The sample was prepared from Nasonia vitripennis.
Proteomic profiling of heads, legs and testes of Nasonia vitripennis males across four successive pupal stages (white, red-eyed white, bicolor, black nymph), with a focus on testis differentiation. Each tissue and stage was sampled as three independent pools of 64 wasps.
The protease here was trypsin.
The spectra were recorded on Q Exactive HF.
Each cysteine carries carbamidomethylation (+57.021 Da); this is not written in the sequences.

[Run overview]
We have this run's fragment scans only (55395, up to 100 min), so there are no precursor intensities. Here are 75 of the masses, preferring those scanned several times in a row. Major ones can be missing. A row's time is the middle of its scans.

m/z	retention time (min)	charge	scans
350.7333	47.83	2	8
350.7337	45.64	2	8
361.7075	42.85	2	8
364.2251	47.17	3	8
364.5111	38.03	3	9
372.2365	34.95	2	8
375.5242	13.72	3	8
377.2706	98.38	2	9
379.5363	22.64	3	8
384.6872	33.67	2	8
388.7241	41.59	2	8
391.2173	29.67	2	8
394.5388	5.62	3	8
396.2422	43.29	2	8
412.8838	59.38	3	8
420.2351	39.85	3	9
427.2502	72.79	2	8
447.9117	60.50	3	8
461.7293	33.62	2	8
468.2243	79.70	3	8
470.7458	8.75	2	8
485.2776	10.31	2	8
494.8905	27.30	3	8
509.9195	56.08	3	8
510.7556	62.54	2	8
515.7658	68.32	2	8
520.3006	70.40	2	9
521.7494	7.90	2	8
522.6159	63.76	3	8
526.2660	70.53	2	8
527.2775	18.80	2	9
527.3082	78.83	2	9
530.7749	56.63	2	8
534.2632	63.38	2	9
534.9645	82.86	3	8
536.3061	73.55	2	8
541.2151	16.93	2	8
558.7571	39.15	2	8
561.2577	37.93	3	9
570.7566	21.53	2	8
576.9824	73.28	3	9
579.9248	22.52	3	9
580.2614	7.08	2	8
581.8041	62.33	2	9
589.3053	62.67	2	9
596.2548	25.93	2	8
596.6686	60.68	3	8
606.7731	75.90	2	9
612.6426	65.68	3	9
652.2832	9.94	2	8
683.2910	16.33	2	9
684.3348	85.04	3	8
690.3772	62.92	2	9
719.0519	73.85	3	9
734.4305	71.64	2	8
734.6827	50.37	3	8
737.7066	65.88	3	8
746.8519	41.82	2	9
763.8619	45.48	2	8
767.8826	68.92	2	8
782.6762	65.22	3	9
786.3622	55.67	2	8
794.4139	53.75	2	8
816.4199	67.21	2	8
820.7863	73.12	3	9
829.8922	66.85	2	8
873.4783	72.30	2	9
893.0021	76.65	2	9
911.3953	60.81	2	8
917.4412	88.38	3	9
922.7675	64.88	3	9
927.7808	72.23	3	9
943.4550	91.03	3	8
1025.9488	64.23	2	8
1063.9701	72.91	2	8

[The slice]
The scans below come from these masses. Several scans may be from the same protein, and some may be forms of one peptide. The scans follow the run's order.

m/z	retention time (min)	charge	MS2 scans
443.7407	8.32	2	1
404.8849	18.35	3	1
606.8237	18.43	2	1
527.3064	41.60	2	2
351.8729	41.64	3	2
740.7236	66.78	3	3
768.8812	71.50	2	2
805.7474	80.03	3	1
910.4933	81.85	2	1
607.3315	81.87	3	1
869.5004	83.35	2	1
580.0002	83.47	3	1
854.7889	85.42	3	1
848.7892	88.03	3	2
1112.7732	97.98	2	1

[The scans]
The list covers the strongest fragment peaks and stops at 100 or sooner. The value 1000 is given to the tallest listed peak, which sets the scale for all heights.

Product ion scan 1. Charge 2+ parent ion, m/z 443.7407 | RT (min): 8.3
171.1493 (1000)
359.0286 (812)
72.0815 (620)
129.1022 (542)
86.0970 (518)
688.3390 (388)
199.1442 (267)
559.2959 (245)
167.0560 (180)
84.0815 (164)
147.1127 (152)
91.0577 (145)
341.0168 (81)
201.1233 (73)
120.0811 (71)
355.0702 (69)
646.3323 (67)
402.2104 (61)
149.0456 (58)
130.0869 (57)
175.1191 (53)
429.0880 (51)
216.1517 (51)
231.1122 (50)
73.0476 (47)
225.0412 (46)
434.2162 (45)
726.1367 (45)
Candidate: VVENAQAR
Est. probability: 60%
Ions assigned:
175.1191  y_1
559.2959  y_5
688.3390  y_6
199.1442  b_2
171.1493  a_2
72.0815  Imm-V

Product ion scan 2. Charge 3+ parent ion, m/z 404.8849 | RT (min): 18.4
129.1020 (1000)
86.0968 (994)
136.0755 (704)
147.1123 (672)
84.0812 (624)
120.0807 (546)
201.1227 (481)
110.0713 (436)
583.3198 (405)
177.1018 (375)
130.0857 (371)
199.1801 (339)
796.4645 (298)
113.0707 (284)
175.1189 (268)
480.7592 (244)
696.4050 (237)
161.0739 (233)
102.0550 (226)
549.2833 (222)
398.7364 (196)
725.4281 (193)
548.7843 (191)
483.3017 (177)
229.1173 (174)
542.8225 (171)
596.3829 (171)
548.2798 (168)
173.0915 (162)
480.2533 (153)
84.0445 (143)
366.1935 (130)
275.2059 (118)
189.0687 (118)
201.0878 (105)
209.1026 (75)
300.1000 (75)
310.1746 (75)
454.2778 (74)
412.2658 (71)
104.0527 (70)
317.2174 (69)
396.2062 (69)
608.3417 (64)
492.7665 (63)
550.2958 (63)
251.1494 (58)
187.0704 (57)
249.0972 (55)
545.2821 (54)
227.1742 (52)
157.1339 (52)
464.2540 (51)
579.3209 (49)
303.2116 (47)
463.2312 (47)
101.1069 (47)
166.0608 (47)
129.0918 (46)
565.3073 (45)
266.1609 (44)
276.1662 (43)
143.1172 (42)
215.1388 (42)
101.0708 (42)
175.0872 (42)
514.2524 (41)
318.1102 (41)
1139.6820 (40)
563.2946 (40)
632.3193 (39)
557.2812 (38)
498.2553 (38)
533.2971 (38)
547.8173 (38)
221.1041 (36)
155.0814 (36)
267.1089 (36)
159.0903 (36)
Candidate: VEGMAELAHKK
Est. probability: 99%
Ions assigned:
147.1123  y_1
275.2059  y_2
412.2658  y_3
483.3017  y_4
596.3829  y_5
725.4281  y_6
796.4645  y_7
398.7364  y_7 2+
464.2540  y_8 2+
492.7665  y_9 2+
229.1173  b_2
129.1020  y_1-H2O
130.0857  y_1-NH3
548.2798  y_10-H2O 2+
201.1227  a_2
300.1000  int. EGM-H2O
318.1102  int. EGM
84.0445  Imm-E-H2O
84.0812  Imm-K-NH3
86.0968  Imm-L/I
101.1069  Imm-K
102.0550  Imm-E
104.0527  Imm-M
110.0713  Imm-H
548.7843  y_10-H2O 2+ 13C
549.2833  y_10-H2O 2+ 13C2

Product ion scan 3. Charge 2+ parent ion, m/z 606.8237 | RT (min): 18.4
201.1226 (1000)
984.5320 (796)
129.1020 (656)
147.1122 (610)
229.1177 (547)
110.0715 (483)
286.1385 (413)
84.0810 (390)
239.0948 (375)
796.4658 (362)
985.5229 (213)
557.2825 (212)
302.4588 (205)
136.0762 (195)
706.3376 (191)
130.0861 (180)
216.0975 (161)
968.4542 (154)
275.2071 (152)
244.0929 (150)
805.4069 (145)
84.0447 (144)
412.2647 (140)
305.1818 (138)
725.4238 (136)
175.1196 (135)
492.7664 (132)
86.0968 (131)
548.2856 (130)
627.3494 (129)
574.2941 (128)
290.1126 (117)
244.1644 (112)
The same neutral mass as scan 2, at another charge and at about the same time. Recurring here: that scan's b_2, y_1, y_2, y_3, y_6, y_7 and y_9 2+.
Candidate: VEGMAELAHKK
Est. probability: 99%
Ions assigned:
147.1122  y_1
275.2071  y_2
412.2647  y_3
725.4238  y_6
796.4658  y_7
984.5320  y_9
492.7664  y_9 2+
557.2825  y_10 2+
229.1177  b_2
286.1385  b_3
129.1020  y_1-H2O
130.0861  y_1-NH3
548.2856  y_10-H2O 2+
201.1226  a_2
84.0447  Imm-E-H2O
84.0810  Imm-K-NH3
86.0968  Imm-L/I
110.0715  Imm-H

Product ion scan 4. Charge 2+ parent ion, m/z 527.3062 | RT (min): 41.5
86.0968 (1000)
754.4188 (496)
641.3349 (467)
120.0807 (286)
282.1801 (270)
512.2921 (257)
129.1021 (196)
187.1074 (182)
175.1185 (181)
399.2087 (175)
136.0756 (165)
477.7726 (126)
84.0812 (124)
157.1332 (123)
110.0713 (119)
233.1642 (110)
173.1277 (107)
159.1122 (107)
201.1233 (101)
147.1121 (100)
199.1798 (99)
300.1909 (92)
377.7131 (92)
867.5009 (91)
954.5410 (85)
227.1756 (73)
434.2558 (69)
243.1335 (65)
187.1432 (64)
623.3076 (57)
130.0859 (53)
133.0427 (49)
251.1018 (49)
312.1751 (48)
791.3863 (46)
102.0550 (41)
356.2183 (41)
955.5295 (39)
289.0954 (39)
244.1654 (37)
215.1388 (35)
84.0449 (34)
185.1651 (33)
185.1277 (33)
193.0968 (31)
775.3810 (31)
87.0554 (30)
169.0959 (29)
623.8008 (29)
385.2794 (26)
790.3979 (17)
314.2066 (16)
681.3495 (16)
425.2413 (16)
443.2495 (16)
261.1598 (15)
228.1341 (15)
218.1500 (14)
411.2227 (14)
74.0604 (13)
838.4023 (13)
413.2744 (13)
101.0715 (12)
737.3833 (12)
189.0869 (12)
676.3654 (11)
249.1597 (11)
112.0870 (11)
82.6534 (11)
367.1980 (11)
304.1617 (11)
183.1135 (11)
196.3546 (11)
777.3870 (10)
Candidate: VSILEISHR
Est. probability: 99%
Ions assigned:
175.1185  y_1
312.1751  y_2
399.2087  y_3
512.2921  y_4
641.3349  y_5
754.4188  y_6
377.7131  y_6 2+
867.5009  y_7
434.2558  y_7 2+
954.5410  y_8
477.7726  y_8 2+
187.1074  b_2
300.1909  b_3
413.2744  b_4
169.0959  b_2-H2O
282.1801  b_3-H2O
159.1122  a_2
385.2794  a_4
173.1277  int. SI-CO
183.1135  int. SI-H2O
199.1798  int. IL-CO
201.1233  int. SI
215.1388  int. LE-CO
227.1756  int. IL
243.1335  int. LE
314.2066  int. SIL
356.2183  int. ILE
443.2495  int. SILE
84.0449  Imm-E-H2O
86.0968  Imm-L/I
102.0550  Imm-E
110.0713  Imm-H
112.0870  Imm-R-NH3

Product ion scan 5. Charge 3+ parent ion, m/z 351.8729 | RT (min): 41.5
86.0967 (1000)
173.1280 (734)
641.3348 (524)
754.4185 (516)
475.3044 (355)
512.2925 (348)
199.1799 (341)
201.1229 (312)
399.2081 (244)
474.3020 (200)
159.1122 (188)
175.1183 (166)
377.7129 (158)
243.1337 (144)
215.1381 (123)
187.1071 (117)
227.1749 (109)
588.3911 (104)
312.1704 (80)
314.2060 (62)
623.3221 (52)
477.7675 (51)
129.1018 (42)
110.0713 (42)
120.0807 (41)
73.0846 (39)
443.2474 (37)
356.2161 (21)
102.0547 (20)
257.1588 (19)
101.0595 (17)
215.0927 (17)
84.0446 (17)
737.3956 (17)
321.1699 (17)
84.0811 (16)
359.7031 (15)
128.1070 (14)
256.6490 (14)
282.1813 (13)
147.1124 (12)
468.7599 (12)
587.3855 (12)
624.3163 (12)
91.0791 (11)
The same neutral mass as scan 4, at another charge and at about the same time. Shared peaks include that scan's b_2, y_1, y_3, y_4, y_5, y_6, y_6 2+ and y_8 2+.
Candidate: VSILEISHR
Est. probability: 99%
Ions assigned:
175.1183  y_1
399.2081  y_3
512.2925  y_4
256.6490  y_4 2+
641.3348  y_5
321.1699  y_5 2+
754.4185  y_6
377.7129  y_6 2+
477.7675  y_8 2+
187.1071  b_2
623.3221  y_5-H2O
737.3956  y_6-NH3
468.7599  y_8-H2O 2+
282.1813  b_3-H2O
159.1122  a_2
173.1280  int. SI-CO
199.1799  int. IL-CO
201.1229  int. SI
215.1381  int. LE-CO
227.1749  int. IL
243.1337  int. LE
314.2060  int. SIL
356.2161  int. ILE
443.2474  int. SILE
84.0446  Imm-E-H2O
86.0967  Imm-L/I
102.0547  Imm-E
110.0713  Imm-H

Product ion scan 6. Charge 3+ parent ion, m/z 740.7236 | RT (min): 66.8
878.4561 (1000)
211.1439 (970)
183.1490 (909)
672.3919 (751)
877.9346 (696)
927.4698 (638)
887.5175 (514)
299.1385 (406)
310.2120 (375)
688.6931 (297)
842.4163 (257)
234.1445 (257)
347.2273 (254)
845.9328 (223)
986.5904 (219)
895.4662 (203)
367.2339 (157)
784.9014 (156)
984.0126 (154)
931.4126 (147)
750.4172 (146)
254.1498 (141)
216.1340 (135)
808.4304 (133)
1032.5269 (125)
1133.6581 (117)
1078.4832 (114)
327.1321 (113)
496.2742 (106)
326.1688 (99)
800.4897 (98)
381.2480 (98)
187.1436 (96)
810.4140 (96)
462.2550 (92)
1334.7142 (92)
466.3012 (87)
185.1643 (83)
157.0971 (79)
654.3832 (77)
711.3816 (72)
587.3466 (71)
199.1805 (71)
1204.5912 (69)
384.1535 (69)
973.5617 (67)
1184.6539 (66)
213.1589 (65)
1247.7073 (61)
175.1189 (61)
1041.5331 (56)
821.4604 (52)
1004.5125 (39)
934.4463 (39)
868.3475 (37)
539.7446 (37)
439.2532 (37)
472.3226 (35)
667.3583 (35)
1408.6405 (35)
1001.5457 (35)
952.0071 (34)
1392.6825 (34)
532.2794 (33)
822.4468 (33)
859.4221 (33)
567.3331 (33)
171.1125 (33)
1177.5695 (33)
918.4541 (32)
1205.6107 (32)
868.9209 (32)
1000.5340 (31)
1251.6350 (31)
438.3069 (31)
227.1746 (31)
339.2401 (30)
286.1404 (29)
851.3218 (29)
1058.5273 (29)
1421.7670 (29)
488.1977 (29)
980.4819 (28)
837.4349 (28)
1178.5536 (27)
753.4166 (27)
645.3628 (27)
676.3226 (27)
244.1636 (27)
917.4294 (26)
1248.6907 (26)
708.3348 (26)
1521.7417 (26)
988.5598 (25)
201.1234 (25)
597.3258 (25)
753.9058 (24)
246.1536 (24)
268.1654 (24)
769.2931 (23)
Candidate: GVPLVADM[Oxidation]SSNFVSKPLDISK
Est. probability: 99%
Ions assigned:
234.1445  y_2
347.2273  y_3
462.2550  y_4
672.3919  y_6
800.4897  y_7
887.5175  y_8
986.5904  y_9
1133.6581  y_10
567.3331  y_10 2+
1247.7073  y_11
1421.7670  y_13
711.3816  y_13 2+
784.9014  y_14 2+
842.4163  y_15 2+
877.9346  y_16 2+
927.4698  y_17 2+
984.0126  y_18 2+
1032.5269  y_19 2+
688.6931  y_19 3+
157.0971  b_2
254.1498  b_3
367.2339  b_4
466.3012  b_5
216.1340  y_2-H2O
654.3832  y_6-H2O
810.4140  y_15-CH4SO 2+
845.9328  y_16-CH4SO 2+
868.9209  y_16-H2O 2+
895.4662  y_17-CH4SO 2+
918.4541  y_17-H2O 2+
952.0071  y_18-CH4SO 2+
1000.5340  y_19-CH4SO 2+
339.2401  a_4
438.3069  a_5
171.1125  int. VA
183.1490  int. PL-CO
185.1643  int. LV-CO
201.1234  int. IS
211.1439  int. PL
213.1589  int. LV
286.1404  int. VAD
310.2120  int. VPL
326.1688  int. PLD
381.2480  int. PLVA
439.2532  int. PLDI
496.2742  int. PLVAD

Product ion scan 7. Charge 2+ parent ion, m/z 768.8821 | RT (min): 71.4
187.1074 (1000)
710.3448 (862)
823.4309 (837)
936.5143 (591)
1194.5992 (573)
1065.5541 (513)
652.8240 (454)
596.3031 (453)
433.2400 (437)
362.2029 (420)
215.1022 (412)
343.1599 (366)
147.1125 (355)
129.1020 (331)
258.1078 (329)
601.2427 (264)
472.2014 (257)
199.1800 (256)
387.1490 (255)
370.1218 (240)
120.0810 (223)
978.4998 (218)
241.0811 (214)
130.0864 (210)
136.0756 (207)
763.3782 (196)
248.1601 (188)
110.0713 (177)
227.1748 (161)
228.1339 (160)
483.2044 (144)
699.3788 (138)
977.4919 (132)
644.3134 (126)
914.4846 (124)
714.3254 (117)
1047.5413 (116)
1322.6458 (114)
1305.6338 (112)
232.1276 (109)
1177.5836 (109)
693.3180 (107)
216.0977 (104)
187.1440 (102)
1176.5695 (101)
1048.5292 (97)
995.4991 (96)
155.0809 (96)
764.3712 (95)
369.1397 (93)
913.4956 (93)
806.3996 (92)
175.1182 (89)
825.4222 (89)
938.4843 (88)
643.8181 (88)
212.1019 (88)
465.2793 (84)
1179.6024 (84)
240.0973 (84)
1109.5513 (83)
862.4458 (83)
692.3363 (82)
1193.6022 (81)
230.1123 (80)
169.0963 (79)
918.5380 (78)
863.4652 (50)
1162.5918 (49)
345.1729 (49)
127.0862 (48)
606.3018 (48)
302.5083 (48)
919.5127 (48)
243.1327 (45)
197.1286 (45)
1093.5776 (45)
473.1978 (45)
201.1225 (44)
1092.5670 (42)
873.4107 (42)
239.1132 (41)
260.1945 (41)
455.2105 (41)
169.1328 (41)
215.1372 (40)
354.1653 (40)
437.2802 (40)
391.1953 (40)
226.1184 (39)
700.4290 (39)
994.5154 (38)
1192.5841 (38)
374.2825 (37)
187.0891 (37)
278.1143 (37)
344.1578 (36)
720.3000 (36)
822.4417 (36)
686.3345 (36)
Candidate: DVQEELLNYANTK
Est. probability: 99%
Ions assigned:
147.1125  y_1
248.1601  y_2
362.2029  y_3
433.2400  y_4
596.3031  y_5
710.3448  y_6
823.4309  y_7
936.5143  y_8
1065.5541  y_9
1194.5992  y_10
1322.6458  y_11
215.1022  b_2
343.1599  b_3
472.2014  b_4
601.2427  b_5
714.3254  b_6
129.1020  y_1-H2O
130.0864  y_1-NH3
345.1729  y_3-NH3
692.3363  y_6-H2O
693.3180  y_6-NH3
806.3996  y_7-NH3
1047.5413  y_9-H2O
1048.5292  y_9-NH3
1305.6338  y_11-NH3
652.8240  y_11-H2O 2+
187.1074  a_2
686.3345  a_6
199.1800  int. LL-CO
215.1372  int. EL-CO
216.0977  int. NT
227.1748  int. LL
228.1339  int. VQ
230.1123  int. QE-CO
240.0973  int. QE-H2O
243.1327  int. EL
258.1078  int. QE
278.1143  int. NY
369.1397  int. QEE-H2O
387.1490  int. QEE
391.1953  int. LNY
136.0756  Imm-Y

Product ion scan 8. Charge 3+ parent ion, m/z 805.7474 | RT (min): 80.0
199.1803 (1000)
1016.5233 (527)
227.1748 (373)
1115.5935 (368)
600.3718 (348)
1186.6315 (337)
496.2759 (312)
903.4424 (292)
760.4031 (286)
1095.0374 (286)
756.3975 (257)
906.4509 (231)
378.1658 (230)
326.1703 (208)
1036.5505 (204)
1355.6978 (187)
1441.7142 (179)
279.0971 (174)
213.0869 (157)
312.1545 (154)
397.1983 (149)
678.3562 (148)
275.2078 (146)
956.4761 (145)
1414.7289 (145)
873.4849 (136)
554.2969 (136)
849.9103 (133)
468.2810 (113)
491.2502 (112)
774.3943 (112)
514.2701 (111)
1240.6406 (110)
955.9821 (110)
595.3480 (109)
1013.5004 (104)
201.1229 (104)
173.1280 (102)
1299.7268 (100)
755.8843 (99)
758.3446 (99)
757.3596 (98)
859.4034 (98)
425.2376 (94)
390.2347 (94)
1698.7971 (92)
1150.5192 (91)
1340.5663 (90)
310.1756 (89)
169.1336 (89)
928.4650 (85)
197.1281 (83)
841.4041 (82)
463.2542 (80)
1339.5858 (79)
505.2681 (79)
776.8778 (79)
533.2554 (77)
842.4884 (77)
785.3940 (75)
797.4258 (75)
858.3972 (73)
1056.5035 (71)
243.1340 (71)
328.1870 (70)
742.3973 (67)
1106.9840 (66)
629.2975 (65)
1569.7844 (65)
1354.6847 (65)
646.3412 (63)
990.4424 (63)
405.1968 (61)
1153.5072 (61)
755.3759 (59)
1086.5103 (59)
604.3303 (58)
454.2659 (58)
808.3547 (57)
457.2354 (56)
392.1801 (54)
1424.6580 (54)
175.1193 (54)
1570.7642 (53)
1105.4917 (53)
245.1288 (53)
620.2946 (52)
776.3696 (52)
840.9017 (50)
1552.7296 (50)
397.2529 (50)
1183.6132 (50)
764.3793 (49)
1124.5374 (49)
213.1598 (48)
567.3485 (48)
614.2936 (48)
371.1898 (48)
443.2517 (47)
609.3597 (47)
Candidate: LIYDVIEQSNGFYICPIDKK
Est. probability: 99%
Ions assigned:
275.2078  y_2
600.3718  y_5
760.4031  y_6
873.4849  y_7
1036.5505  y_8
1183.6132  y_9
1240.6406  y_10
1354.6847  y_11
1441.7142  y_12
1569.7844  y_13
785.3940  y_13 2+
1698.7971  y_14
849.9103  y_14 2+
906.4509  y_15 2+
955.9821  y_16 2+
1013.5004  y_17 2+
1095.0374  y_18 2+
227.1748  b_2
390.2347  b_3
505.2681  b_4
604.3303  b_5
742.3973  y_6-H2O
1552.7296  y_13-NH3
776.8778  y_13-NH3 2+
840.9017  y_14-H2O 2+
841.4041  y_14-NH3 2+
1086.5103  y_18-NH3 2+
199.1803  a_2
326.1703  int. PID
328.1870  int. DVI
371.1898  int. IEQ
378.1658  int. YDV
392.1801  int. IYD
454.2659  int. PIDK
491.2502  int. IYDV
956.4761  y_16 2+ 13C

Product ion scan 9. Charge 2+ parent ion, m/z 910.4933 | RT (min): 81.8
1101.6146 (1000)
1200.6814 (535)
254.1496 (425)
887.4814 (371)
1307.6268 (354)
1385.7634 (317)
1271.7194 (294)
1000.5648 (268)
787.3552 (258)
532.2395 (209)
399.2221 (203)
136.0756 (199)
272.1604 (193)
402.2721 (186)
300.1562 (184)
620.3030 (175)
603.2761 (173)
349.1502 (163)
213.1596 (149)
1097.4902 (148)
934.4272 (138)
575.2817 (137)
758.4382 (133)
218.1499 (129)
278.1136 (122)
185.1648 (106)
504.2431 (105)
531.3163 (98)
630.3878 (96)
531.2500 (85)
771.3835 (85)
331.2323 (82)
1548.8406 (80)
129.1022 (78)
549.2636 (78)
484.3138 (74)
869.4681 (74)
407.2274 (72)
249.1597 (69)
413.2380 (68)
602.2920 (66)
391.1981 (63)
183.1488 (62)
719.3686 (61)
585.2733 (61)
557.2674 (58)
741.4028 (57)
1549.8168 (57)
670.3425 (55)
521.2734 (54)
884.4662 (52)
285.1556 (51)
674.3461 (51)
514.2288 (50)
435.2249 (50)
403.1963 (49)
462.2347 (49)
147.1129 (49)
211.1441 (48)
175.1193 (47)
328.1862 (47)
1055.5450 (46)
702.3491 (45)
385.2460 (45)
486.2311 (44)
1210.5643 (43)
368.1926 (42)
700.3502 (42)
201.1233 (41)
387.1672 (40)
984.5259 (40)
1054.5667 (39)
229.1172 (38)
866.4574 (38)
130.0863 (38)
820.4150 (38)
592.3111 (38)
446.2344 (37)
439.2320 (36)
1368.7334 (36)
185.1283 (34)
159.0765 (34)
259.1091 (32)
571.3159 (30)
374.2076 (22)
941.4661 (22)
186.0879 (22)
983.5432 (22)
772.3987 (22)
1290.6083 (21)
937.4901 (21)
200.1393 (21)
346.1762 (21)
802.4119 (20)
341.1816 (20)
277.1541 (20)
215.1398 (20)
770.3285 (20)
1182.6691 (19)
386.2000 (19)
Candidate: ASLYNAVTLEQVEALAK
Est. probability: 99%
Ions assigned:
147.1129  y_1
218.1499  y_2
331.2323  y_3
402.2721  y_4
531.3163  y_5
630.3878  y_6
758.4382  y_7
887.4814  y_8
1000.5648  y_9
1101.6146  y_10
1200.6814  y_11
1271.7194  y_12
1385.7634  y_13
1548.8406  y_14
159.0765  b_2
272.1604  b_3
435.2249  b_4
549.2636  b_5
620.3030  b_6
719.3686  b_7
820.4150  b_8
129.1022  y_1-H2O
130.0863  y_1-NH3
200.1393  y_2-H2O
201.1233  y_2-NH3
385.2460  y_4-NH3
741.4028  y_7-NH3
869.4681  y_8-H2O
983.5432  y_9-NH3
1182.6691  y_11-H2O
1368.7334  y_13-NH3
866.4574  y_16-NH3 2+
254.1496  b_3-H2O
531.2500  b_5-H2O
532.2395  b_5-NH3
602.2920  b_6-H2O
603.2761  b_6-NH3
702.3491  b_7-NH3
802.4119  b_8-H2O
407.2274  a_4
521.2734  a_5
592.3111  a_6
185.1283  int. AL
186.0879  int. NA
215.1398  int. TL
229.1172  int. VE
249.1597  int. LY-CO
277.1541  int. LY
278.1136  int. YN
285.1556  int. NAV
300.1562  int. VEA
349.1502  int. YNA
386.2000  int. NAVT
391.1981  int. LYN
413.2380  int. VEAL
462.2347  int. LYNA
136.0756  Imm-Y

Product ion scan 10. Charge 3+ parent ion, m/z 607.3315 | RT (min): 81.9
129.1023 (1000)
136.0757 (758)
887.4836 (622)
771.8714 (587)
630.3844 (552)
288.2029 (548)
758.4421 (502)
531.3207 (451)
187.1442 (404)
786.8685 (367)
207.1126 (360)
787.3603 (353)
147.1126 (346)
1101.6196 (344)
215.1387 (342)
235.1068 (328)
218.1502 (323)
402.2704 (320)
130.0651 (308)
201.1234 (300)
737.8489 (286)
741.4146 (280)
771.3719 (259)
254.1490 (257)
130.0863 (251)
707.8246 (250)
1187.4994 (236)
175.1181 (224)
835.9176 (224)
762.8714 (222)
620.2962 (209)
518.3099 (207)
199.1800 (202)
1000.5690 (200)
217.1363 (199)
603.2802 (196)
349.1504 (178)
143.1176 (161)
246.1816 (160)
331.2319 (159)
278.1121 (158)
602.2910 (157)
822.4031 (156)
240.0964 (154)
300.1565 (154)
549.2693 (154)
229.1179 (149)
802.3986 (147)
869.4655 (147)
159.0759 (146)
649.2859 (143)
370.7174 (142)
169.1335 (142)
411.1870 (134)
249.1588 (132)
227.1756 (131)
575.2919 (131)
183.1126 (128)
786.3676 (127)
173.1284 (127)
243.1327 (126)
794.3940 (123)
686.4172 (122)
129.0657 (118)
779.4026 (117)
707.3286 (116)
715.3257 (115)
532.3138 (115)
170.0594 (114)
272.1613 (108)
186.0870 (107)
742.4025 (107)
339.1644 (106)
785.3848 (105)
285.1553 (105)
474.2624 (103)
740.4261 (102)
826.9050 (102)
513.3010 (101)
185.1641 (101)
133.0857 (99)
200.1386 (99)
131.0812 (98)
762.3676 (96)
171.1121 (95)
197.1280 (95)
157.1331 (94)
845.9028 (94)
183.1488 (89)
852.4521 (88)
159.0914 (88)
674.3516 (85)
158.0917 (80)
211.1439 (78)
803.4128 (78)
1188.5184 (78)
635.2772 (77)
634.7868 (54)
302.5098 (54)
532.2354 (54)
The same neutral mass as scan 9, at another charge and at about the same time. The peaks in common include scan 9's y_3, y_4, y_5, y_6, y_7, y_8, y_9 and y_10.
Candidate: ASLYNAVTLEQVEALAK
Est. probability: 99%
Ions assigned:
147.1126  y_1
218.1502  y_2
331.2319  y_3
402.2704  y_4
531.3207  y_5
630.3844  y_6
758.4421  y_7
887.4836  y_8
1000.5690  y_9
1101.6196  y_10
159.0759  b_2
272.1613  b_3
549.2693  b_5
620.2962  b_6
129.1023  y_1-H2O
130.0863  y_1-NH3
200.1386  y_2-H2O
201.1234  y_2-NH3
513.3010  y_5-H2O
740.4261  y_7-H2O
741.4146  y_7-NH3
370.7174  y_7-H2O 2+
869.4655  y_8-H2O
254.1490  b_3-H2O
532.2354  b_5-NH3
602.2910  b_6-H2O
603.2802  b_6-NH3
802.3986  b_8-H2O
131.0812  a_2
285.1553  int. NAV
300.1565  int. VEA
349.1504  int. YNA
136.0757  Imm-Y

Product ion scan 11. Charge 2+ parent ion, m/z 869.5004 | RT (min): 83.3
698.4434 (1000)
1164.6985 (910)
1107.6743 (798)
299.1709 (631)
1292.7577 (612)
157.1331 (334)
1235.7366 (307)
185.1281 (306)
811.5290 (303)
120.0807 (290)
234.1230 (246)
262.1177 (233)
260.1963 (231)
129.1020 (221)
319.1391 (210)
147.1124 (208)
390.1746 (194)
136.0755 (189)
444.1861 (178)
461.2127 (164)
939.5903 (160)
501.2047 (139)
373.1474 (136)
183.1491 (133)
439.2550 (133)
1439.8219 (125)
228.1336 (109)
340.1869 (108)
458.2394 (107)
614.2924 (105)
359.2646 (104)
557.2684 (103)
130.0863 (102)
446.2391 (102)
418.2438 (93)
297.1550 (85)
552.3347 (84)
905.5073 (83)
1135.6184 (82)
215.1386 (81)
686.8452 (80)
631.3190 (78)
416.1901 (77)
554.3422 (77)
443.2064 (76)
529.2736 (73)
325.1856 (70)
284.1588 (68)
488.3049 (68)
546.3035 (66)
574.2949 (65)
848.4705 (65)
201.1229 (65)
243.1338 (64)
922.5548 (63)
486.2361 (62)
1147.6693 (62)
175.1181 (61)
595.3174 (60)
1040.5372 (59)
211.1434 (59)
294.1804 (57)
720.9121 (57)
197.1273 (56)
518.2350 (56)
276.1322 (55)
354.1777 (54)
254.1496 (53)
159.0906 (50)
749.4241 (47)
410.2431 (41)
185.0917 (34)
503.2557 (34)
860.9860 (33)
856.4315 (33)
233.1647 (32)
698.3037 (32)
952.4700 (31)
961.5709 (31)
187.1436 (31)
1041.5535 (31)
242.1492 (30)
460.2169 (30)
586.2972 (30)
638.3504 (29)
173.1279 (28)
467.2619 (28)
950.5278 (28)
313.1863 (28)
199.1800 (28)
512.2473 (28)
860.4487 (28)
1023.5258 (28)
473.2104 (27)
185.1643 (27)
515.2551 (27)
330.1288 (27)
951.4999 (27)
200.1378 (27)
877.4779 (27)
Candidate: AINFGAGPAQLPLEVLK
Est. probability: 99%
Ions assigned:
147.1124  y_1
260.1963  y_2
359.2646  y_3
488.3049  y_4
698.4434  y_6
811.5290  y_7
939.5903  y_8
1107.6743  y_10
554.3422  y_10 2+
1164.6985  y_11
1235.7366  y_12
1292.7577  y_13
1439.8219  y_14
185.1281  b_2
299.1709  b_3
446.2391  b_4
503.2557  b_5
574.2949  b_6
631.3190  b_7
129.1020  y_1-H2O
130.0863  y_1-NH3
922.5548  y_8-NH3
1147.6693  y_11-NH3
486.2361  b_5-NH3
557.2684  b_6-NH3
614.2924  b_7-NH3
1023.5258  b_11-NH3
157.1331  a_2
418.2438  a_4
546.3035  a_6
860.9860  precursor-NH3 2+
183.1491  int. LP-CO
200.1378  int. IN-CO
211.1434  int. LP
215.1386  int. LE-CO
228.1336  int. IN
234.1230  int. NF-CO
242.1492  int. QL
243.1338  int. LE
262.1177  int. NF
276.1322  int. FGA
297.1550  int. PAQ
313.1863  int. AQL
319.1391  int. NFG
340.1869  int. PLE
354.1777  int. GPAQ
390.1746  int. NFGA
439.2550  int. PLEV
552.3347  int. PLEVL
120.0807  Imm-F

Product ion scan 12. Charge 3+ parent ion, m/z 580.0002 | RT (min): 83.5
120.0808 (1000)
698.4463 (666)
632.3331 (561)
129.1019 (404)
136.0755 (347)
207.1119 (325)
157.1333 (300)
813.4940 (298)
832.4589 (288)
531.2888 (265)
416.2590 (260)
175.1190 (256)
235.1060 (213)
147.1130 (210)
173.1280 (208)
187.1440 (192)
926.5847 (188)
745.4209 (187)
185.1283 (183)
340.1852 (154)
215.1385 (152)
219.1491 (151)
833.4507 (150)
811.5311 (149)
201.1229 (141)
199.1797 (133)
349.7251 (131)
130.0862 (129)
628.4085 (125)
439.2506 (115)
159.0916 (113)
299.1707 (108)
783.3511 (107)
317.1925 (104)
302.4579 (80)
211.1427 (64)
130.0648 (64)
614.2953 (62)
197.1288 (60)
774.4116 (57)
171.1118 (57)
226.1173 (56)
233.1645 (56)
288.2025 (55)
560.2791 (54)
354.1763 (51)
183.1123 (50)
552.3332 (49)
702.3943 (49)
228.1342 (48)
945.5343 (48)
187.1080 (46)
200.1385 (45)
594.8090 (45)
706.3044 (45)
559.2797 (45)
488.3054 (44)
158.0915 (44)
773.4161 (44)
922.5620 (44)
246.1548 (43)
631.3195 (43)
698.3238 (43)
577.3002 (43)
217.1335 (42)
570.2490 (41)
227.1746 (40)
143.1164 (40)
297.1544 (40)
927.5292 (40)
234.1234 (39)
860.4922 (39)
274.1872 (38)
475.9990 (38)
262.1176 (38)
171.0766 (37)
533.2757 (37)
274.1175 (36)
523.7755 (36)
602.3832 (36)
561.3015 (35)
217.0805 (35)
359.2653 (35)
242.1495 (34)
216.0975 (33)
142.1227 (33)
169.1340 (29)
Same neutral mass as scan 11, at another charge and at about the same time. Recurring here: that scan's b_2, b_3, b_7, y_1, y_3, y_4, y_6 and y_7.
Candidate: AINFGAGPAQLPLEVLK
Est. probability: 99%
Ions assigned:
147.1130  y_1
359.2653  y_3
488.3054  y_4
698.4463  y_6
349.7251  y_6 2+
811.5311  y_7
185.1283  b_2
299.1707  b_3
631.3195  b_7
129.1019  y_1-H2O
130.0862  y_1-NH3
922.5620  y_8-NH3
614.2953  b_7-NH3
157.1333  a_2
226.1173  int. AGP
297.1544  int. PAQ
340.1852  int. PLE
354.1763  int. GPAQ
120.0808  Imm-F

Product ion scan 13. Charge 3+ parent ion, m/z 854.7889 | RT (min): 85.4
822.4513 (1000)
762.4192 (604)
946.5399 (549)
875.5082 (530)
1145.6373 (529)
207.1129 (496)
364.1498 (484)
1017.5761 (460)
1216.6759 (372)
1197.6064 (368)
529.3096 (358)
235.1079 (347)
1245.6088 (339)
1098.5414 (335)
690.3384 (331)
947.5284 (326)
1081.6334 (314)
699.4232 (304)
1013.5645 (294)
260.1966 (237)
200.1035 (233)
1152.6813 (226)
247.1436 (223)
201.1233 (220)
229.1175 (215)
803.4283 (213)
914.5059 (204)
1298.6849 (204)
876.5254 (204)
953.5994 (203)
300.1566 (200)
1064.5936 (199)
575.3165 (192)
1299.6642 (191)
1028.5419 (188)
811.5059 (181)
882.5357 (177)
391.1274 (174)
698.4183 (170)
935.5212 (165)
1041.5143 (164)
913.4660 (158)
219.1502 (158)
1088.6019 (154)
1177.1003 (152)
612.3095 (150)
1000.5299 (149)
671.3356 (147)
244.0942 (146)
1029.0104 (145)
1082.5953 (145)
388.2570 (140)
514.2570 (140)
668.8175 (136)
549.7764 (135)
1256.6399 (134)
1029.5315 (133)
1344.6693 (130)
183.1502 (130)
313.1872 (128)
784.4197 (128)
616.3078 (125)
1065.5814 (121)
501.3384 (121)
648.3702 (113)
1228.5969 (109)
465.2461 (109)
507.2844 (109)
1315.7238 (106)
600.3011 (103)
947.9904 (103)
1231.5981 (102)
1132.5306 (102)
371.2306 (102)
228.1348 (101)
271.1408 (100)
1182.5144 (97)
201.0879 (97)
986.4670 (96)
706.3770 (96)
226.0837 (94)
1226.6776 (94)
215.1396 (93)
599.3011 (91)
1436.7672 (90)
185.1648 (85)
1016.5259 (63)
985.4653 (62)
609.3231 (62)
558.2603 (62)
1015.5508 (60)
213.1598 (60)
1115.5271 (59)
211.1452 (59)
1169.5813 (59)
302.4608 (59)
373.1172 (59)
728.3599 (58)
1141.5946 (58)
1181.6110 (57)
Candidate: IKNDEALENAFVAGAAALNM[Oxidation]LQLK picked at isotope +2
Est. probability: 99%
Ions assigned:
260.1966  y_2
388.2570  y_3
501.3384  y_4
648.3702  y_5
762.4192  y_6
875.5082  y_7
946.5399  y_8
1017.5761  y_9
1088.6019  y_10
1145.6373  y_11
1216.6759  y_12
1315.7238  y_13
600.3011  b_5
671.3356  b_6
784.4197  b_7
913.4660  b_8
514.2570  b_9 2+
1098.5414  b_10
549.7764  b_10 2+
1245.6088  b_11
1344.6693  b_12
371.2306  y_3-NH3
698.4183  y_6-CH4SO
811.5059  y_7-CH4SO
882.5357  y_8-CH4SO
1081.6334  y_11-CH4SO
1152.6813  y_12-CH4SO
1228.5969  b_11-NH3
728.3599  b_14-NH3 2+
947.9904  b_19-H2O 2+
200.1035  int. AGA
228.1348  int. VAG
271.1408  int. AGAA
699.4232  y_6-CH4SO 13C

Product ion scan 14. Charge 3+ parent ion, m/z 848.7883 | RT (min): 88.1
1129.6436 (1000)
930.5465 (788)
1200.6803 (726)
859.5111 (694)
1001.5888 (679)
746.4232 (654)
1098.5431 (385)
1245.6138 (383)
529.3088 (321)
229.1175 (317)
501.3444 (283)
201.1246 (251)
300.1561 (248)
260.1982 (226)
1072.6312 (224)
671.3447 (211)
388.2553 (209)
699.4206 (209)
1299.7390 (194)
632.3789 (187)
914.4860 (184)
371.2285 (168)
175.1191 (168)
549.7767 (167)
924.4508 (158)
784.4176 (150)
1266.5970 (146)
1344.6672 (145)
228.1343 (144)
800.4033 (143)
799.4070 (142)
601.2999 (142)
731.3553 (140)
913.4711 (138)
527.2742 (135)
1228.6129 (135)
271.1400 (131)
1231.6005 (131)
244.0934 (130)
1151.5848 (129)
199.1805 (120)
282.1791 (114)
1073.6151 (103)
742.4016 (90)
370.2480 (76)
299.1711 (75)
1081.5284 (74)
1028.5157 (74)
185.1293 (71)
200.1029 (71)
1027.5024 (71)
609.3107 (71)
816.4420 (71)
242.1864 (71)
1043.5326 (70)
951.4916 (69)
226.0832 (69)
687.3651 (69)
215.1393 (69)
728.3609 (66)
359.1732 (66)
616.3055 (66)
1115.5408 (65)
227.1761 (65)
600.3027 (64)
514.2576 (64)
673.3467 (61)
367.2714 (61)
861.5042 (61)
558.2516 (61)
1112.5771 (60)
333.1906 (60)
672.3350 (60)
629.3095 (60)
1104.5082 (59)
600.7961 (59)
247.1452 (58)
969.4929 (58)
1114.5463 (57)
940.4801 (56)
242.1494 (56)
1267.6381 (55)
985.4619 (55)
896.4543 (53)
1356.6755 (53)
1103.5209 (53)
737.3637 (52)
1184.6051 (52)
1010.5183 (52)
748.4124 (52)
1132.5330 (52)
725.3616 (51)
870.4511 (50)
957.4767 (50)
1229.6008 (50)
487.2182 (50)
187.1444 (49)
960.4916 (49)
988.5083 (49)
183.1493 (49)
Candidate: IKNDEALENAFVAGAAALNMLQLK
Est. probability: 99%
Ions assigned:
260.1982  y_2
388.2553  y_3
501.3444  y_4
632.3789  y_5
746.4232  y_6
859.5111  y_7
930.5465  y_8
1001.5888  y_9
1072.6312  y_10
1129.6436  y_11
1200.6803  y_12
1299.7390  y_13
816.4420  y_16 2+
242.1864  b_2
600.3027  b_5
671.3447  b_6
784.4176  b_7
913.4711  b_8
1027.5024  b_9
514.2576  b_9 2+
1098.5431  b_10
549.7767  b_10 2+
1245.6138  b_11
1344.6672  b_12
370.2480  y_3-H2O
371.2285  y_3-NH3
1081.5284  b_10-NH3
728.3609  b_14-NH3 2+
799.4070  b_16-NH3 2+
185.1293  int. AL
200.1029  int. AGA
226.0832  int. EN-H2O
228.1343  int. LN
242.1494  int. LQ
244.0934  int. EN
247.1452  int. FV
271.1400  int. AGAA
299.1711  int. ALN
359.1732  int. LNM
487.2182  int. KNDE

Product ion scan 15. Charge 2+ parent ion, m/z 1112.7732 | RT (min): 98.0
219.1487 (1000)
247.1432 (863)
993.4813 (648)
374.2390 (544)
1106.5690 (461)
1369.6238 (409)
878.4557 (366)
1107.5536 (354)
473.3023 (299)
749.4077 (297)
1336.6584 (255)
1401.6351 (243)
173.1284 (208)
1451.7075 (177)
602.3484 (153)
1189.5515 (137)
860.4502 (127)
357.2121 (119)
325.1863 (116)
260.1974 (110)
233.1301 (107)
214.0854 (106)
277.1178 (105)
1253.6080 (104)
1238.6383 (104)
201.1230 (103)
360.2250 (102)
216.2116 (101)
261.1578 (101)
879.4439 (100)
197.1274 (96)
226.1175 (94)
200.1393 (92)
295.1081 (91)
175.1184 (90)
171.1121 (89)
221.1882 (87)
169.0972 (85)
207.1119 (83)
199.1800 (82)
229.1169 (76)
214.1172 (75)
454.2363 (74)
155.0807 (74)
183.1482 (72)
Candidate: no reliable match

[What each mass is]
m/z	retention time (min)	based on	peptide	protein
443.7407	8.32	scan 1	VVENAQAR (uncertain)	phosphoserine transaminase (A0A7M7LLB6), if the peptide is right
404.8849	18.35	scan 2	VEGMAELAHKK	phosphoserine transaminase (A0A7M7LLB6)
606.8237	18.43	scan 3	VEGMAELAHKK	phosphoserine transaminase (A0A7M7LLB6)
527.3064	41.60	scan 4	VSILEISHR	phosphoserine transaminase (A0A7M7LLB6)
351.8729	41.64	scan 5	VSILEISHR	phosphoserine transaminase (A0A7M7LLB6)
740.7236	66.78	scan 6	GVPLVADM[Oxidation]SSNFVSKPLDISK	phosphoserine transaminase (A0A7M7LLB6)
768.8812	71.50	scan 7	DVQEELLNYANTK	phosphoserine transaminase (A0A7M7LLB6)
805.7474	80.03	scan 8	LIYDVIEQSNGFYICPIDKK	phosphoserine transaminase (A0A7M7LLB6)
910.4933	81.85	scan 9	ASLYNAVTLEQVEALAK	phosphoserine transaminase (A0A7M7LLB6)
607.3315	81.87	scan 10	ASLYNAVTLEQVEALAK	phosphoserine transaminase (A0A7M7LLB6)
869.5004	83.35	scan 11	AINFGAGPAQLPLEVLK	phosphoserine transaminase (A0A7M7LLB6)
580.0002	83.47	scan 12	AINFGAGPAQLPLEVLK	phosphoserine transaminase (A0A7M7LLB6)
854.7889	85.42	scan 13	IKNDEALENAFVAGAAALNM[Oxidation]LQLK picked at isotope +2	phosphoserine transaminase (A0A7M7LLB6)
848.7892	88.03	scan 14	IKNDEALENAFVAGAAALNMLQLK	phosphoserine transaminase (A0A7M7LLB6)
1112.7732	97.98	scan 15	unknown	-

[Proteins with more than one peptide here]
- Scans 2, 3, 4, 5, 6, 7, 8, 9, 10, 11, 12, 13 and 14: 8 peptides of phosphoserine transaminase (100116064, A0A7M7LLB6). These scans cover residues 9-47, 169-189, 263-273, 276-295, 306-329 and 339-355 of its 366 residues. Scan 1 may belong here too.